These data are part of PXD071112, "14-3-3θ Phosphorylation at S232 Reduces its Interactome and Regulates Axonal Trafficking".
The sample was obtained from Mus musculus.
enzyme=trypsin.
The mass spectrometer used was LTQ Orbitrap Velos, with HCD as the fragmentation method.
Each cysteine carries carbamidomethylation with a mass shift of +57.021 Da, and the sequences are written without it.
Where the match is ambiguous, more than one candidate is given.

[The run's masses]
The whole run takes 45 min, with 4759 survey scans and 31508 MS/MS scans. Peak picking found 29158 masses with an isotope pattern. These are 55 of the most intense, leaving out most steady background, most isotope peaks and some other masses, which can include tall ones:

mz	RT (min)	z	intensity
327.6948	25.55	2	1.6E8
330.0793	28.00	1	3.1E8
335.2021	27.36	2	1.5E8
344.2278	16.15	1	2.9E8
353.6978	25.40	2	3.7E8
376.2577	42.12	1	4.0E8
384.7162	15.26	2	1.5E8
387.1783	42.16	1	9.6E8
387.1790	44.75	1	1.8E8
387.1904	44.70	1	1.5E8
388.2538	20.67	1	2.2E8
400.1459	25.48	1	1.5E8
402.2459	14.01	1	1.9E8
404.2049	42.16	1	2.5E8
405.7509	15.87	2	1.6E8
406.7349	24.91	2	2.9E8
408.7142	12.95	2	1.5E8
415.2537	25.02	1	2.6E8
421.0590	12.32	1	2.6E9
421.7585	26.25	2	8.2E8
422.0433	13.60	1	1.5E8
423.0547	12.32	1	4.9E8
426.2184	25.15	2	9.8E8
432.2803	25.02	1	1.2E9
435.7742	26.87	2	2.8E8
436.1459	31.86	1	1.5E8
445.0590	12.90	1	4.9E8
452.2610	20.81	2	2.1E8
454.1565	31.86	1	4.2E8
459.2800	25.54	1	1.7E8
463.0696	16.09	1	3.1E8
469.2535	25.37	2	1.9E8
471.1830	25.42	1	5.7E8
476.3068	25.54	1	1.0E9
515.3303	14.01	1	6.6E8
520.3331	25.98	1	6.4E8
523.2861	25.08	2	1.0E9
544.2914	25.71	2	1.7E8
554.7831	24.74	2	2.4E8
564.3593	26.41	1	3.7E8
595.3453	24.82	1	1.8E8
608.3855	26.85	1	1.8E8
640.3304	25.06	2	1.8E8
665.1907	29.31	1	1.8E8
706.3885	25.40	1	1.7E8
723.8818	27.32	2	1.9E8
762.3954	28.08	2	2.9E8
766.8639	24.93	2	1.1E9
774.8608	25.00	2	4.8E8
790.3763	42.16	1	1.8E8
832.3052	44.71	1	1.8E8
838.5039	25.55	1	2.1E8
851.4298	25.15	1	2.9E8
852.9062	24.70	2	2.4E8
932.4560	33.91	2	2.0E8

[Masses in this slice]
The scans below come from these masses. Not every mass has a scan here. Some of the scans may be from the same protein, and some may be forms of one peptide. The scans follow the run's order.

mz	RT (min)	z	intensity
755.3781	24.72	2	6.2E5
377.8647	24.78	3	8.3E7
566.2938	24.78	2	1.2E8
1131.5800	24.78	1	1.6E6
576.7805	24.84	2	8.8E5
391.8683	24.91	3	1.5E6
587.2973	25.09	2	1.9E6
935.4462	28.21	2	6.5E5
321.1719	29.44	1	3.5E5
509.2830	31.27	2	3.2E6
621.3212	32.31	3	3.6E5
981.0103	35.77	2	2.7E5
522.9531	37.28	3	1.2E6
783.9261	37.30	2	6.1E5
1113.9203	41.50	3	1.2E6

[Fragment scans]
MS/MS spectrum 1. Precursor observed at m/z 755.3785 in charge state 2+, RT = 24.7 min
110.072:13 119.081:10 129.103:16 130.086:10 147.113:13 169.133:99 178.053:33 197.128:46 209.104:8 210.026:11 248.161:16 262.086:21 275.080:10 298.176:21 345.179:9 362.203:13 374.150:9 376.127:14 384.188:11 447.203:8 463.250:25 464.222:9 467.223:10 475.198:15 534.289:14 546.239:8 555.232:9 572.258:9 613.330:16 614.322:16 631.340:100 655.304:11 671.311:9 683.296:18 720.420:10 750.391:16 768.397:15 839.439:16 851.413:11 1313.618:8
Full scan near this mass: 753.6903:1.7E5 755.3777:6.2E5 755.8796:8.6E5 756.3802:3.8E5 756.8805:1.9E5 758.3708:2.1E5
Top hit: PVTCNVAHPATNTK - 99%
Marked peaks: 110.072 -> imm H, 129.103 -> y1-H2O, 130.086 -> y1-NH3, 147.113 -> y1, 169.133 -> a2, 197.128 -> b2, 209.104 -> AH internal, 248.161 -> y2, 262.086 -> TC internal, 275.080 -> CN internal, 298.176 -> b3, 345.179 -> y3-NH3, 362.203 -> y3, 374.150 -> CNV internal, 376.127 -> TCN internal, 384.188 -> PATN internal, 463.250 -> y4, 475.198 -> VTCN internal, 534.289 -> y5, 613.330 -> y6-H2O, 614.322 -> y6-NH3, 631.340 -> y6, 671.311 -> b6, 750.391 -> y7-H2O, 768.397 -> y7, 839.439 -> y8, 1313.618 -> y12

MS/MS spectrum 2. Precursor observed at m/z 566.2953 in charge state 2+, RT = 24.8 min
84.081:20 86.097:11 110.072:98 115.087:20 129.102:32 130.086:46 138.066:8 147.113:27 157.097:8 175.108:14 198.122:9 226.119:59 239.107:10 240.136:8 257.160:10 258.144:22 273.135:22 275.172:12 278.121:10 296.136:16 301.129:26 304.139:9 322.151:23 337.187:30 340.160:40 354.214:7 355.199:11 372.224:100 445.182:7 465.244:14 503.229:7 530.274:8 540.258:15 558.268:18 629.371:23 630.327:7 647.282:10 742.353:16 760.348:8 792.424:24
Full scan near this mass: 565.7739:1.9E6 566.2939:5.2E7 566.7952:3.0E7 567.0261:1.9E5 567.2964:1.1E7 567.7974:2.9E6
Top hit: TTHYGSLPQK - 99%
Protein: Isoform 4 of Myelin basic protein (Mbp, P04370-4) (or a close relative)
Marked peaks: 84.081 -> imm K-NH3, 86.097 -> imm L/I, 110.072 -> imm H, 129.102 -> y1-H2O, 130.086 -> y1-NH3, 147.113 -> y1, 175.108 -> a2, 198.122 -> PQ-CO internal, 226.119 -> PQ internal, 257.160 -> y2-H2O, 258.144 -> y2-NH3, 273.135 -> HY-CO internal, 275.172 -> y2, 301.129 -> HY internal, 322.151 -> b3-H2O, 340.160 -> b3, 354.214 -> y3-H2O, 355.199 -> y3-NH3, 372.224 -> y3, 445.182 -> HYGS internal, 465.244 -> y8^2, 503.229 -> b4, 629.371 -> y6, 647.282 -> b6, 742.353 -> b7-H2O, 760.348 -> b7, 792.424 -> y7

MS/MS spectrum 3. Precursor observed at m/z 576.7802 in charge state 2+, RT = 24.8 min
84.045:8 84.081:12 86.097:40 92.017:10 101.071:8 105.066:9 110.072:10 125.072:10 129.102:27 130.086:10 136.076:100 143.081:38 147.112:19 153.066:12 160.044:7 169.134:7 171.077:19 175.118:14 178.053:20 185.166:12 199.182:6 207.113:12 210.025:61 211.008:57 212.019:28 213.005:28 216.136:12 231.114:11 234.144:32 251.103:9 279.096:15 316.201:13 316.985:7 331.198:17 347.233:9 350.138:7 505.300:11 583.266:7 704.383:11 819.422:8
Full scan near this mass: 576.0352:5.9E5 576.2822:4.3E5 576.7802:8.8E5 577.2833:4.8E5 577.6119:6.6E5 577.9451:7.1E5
Top hit: [Acetyl]-GAYDAQGTLSK - 75%
Protein: Isoform 4 of Myelin basic protein (Mbp, P04370-4) (or a close relative), if the peptide is right
Marked peaks: 84.045 -> imm Q-NH3, 84.081 -> imm K-NH3, 86.097 -> imm L/I, 101.071 -> imm Q, 129.102 -> y1-H2O, 130.086 -> y1-NH3, 136.076 -> imm Y, 143.081 -> a2, 147.112 -> y1, 153.066 -> b2-H2O, 171.077 -> b2, 216.136 -> y2-H2O, 234.144 -> y2, 251.103 -> YD-CO internal, 279.096 -> YD internal, 347.233 -> y3, 350.138 -> AYD internal, 505.300 -> y5, 704.383 -> y7, 819.422 -> y8

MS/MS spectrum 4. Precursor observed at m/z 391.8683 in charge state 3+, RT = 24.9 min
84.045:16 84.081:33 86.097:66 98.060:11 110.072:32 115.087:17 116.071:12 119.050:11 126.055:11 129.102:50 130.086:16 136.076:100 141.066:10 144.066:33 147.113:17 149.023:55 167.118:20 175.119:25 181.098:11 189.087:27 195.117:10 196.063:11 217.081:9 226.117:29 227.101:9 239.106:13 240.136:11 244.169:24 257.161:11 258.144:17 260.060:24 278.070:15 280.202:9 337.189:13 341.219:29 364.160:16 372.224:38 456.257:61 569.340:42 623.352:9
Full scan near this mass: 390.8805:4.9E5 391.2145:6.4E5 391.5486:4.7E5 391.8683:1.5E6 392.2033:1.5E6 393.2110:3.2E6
Top hit: [Acetyl]-TTHYGSLPQK - 35%
Protein: Isoform 4 of Myelin basic protein (Mbp, P04370-4) (or a close relative), if the peptide is right
Marked peaks: 84.045 -> imm Q-NH3, 84.081 -> imm K-NH3, 86.097 -> imm L/I, 110.072 -> imm H, 116.071 -> a1, 129.102 -> y1-H2O, 130.086 -> y1-NH3, 136.076 -> imm Y, 144.066 -> b1, 147.113 -> y1, 227.101 -> b2-H2O, 257.161 -> y2-H2O, 258.144 -> y2-NH3, 364.160 -> b3-H2O, 372.224 -> y3

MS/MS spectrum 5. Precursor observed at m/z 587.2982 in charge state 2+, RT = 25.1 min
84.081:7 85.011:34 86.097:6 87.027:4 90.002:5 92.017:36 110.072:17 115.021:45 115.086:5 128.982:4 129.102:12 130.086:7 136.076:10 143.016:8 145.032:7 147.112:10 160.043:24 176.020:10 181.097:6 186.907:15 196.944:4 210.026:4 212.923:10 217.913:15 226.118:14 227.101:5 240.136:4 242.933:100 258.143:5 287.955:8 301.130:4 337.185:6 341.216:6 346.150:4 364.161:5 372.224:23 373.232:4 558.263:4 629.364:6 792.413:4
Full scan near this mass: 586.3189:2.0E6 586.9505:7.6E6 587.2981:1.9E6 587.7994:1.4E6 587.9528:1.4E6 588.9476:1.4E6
Top hit: [Acetyl]-TTHYGSLPQK - 35%
Protein: Isoform 4 of Myelin basic protein (Mbp, P04370-4) (or a close relative), if the peptide is right
Marked peaks: 84.081 -> imm K-NH3, 86.097 -> imm L/I, 110.072 -> imm H, 129.102 -> y1-H2O, 130.086 -> y1-NH3, 136.076 -> imm Y, 147.112 -> y1, 227.101 -> b2-H2O, 258.143 -> y2-NH3, 364.161 -> b3-H2O, 372.224 -> y3, 629.364 -> y6, 792.413 -> y7

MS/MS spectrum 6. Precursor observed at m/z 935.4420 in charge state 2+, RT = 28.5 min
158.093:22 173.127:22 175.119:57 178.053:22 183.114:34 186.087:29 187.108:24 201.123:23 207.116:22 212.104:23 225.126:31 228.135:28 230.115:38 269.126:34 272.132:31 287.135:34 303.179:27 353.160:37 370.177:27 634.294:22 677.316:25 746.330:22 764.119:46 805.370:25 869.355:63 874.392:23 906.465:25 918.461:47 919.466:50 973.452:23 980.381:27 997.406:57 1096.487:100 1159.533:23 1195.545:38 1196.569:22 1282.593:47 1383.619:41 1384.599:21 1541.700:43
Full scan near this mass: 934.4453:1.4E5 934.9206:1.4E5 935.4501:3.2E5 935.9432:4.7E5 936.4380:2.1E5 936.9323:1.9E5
Top hit: VTQGTTSVVQSFNRGD[Methyl]C - 65% or VTQGTTSVVQSFNR[Methyl]GDC - 20%
Marked peaks, taking the likeliest candidate: 173.127 -> a2, 183.114 -> b2-H2O, 201.123 -> b2, 269.126 -> TQG-H2O internal, 287.135 -> TQG internal, 869.355 -> y7, 980.381 -> y8-NH3, 997.406 -> y8, 1096.487 -> y9, 1195.545 -> y10, 1282.593 -> y11, 1383.619 -> y12, 1541.700 -> y14

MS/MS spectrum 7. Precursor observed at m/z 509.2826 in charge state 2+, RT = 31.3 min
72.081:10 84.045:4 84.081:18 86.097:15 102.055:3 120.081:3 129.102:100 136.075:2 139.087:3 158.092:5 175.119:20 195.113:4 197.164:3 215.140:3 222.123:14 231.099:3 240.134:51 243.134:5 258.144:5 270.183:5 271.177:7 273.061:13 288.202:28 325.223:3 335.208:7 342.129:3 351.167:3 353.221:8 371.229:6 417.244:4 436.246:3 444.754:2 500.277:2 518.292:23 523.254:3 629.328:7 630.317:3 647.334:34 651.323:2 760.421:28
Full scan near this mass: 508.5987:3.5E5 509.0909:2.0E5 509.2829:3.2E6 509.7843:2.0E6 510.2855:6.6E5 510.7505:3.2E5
Top hit: EKIETELR - 90%
Protein: 14-3-3 protein zeta/delta (Ywhaz, P63101)
Marked peaks: 84.045 -> imm E-H2O, 84.081 -> imm K-NH3, 86.097 -> imm L/I, 102.055 -> a1, 158.092 -> y1-NH3, 175.119 -> y1, 215.140 -> IE-CO internal, 231.099 -> ET internal, 240.134 -> b2-H2O, 243.134 -> IE internal, 258.144 -> b2, 271.177 -> y2-NH3, 288.202 -> y2, 353.221 -> b3-H2O, 371.229 -> b3, 417.244 -> y3, 436.246 -> y7-NH3^2, 444.754 -> y7^2, 500.277 -> b4, 518.292 -> y4, 629.328 -> y5-H2O, 647.334 -> y5, 760.421 -> y6

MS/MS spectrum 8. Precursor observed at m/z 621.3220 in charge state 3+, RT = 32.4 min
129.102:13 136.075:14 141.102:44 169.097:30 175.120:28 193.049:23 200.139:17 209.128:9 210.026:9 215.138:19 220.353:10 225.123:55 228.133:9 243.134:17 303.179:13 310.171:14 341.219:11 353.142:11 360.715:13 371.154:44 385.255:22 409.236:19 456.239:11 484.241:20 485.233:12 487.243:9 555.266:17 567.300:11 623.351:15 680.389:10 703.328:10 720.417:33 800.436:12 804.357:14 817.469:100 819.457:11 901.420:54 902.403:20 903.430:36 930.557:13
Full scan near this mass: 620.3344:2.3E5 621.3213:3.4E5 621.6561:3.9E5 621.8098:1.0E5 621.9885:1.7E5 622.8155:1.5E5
Top hit: [Delta:H(2)C(2)]-AASDIAM[Oxidation]TELPPTHPIR - 90%
Protein: 14-3-3 protein epsilon (Ywhae, P62259)
Marked peaks: 141.102 -> a2, 169.097 -> b2, 175.120 -> y1, 215.138 -> EL-CO internal, 225.123 -> EL-H2O internal, 228.133 -> a3, 243.134 -> EL internal, 303.179 -> y5-H2O^2, 353.142 -> b4-H2O, 360.715 -> y6^2, 371.154 -> b4, 385.255 -> y3, 409.236 -> y7^2, 484.241 -> b5, 555.266 -> b6, 623.351 -> y5, 720.417 -> y6, 800.436 -> y7-NH3, 817.469 -> y7, 930.557 -> y8

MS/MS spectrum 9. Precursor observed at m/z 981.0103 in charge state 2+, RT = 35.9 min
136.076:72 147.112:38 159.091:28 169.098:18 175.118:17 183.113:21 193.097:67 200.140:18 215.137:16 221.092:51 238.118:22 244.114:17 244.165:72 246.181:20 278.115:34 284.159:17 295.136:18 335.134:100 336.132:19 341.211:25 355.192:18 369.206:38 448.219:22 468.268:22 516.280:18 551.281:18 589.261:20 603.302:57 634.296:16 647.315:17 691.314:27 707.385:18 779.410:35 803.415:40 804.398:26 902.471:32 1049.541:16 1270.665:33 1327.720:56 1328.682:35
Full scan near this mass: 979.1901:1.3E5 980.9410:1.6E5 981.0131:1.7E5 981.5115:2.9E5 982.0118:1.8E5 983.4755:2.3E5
Top hit: not identified

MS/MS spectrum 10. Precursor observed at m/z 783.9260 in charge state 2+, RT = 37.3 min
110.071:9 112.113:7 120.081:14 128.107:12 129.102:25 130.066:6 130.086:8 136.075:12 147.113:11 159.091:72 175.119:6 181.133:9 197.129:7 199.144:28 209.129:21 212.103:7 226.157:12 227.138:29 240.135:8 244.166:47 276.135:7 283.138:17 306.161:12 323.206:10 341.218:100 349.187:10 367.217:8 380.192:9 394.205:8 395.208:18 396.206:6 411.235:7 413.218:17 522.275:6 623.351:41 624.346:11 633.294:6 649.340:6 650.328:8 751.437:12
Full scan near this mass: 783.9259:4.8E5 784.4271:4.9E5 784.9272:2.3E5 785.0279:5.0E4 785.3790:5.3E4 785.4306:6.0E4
Top hit: [Acetyl]-LAWFQQKPGQPPK - 85%
Marked peaks: 120.081 -> imm F, 128.107 -> a1, 129.102 -> y1-H2O, 130.086 -> y1-NH3, 147.113 -> y1, 159.091 -> imm W, 199.144 -> a2, 209.129 -> b2-H2O, 226.157 -> y2-H2O, 227.138 -> b2, 244.166 -> y2, 276.135 -> FQ internal, 283.138 -> PGQ internal, 323.206 -> y3-H2O, 341.218 -> y3, 380.192 -> PGQP internal, 395.208 -> b3-H2O, 411.235 -> QKPG internal, 413.218 -> b3, 623.351 -> y6

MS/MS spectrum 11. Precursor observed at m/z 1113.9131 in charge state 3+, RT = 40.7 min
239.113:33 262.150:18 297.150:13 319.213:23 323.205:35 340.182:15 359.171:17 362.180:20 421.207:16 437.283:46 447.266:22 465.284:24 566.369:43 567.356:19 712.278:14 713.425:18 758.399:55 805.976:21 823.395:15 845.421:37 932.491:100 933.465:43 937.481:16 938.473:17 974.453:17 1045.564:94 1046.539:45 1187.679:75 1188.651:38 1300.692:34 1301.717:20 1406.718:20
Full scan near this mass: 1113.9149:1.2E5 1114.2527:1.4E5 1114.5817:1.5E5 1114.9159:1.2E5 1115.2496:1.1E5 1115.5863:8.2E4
Top hit: no confident match

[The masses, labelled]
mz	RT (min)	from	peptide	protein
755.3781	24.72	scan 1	PVTCNVAHPATNTK	-
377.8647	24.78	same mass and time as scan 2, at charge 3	TTHYGSLPQK	Mbp (or a close relative)
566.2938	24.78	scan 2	TTHYGSLPQK	Mbp (or a close relative)
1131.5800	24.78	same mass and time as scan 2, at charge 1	TTHYGSLPQK	Mbp (or a close relative)
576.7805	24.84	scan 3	[Acetyl]-GAYDAQGTLSK (uncertain)	Mbp (or a close relative), if the peptide is right
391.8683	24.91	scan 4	[Acetyl]-TTHYGSLPQK (only a guess)	Mbp (or a close relative), if the peptide is right
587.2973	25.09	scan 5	[Acetyl]-TTHYGSLPQK (only a guess)	Mbp (or a close relative), if the peptide is right
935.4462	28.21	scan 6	VTQGTTSVVQSFNRGD[Methyl]C (site uncertain)	-
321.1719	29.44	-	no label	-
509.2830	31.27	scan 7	EKIETELR	Ywhaz
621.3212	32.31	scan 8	[Delta:H(2)C(2)]-AASDIAM[Oxidation]TELPPTHPIR	Ywhae
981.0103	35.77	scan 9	no label	-
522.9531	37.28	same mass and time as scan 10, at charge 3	[Acetyl]-LAWFQQKPGQPPK	-
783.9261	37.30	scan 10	[Acetyl]-LAWFQQKPGQPPK	-
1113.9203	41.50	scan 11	no label	-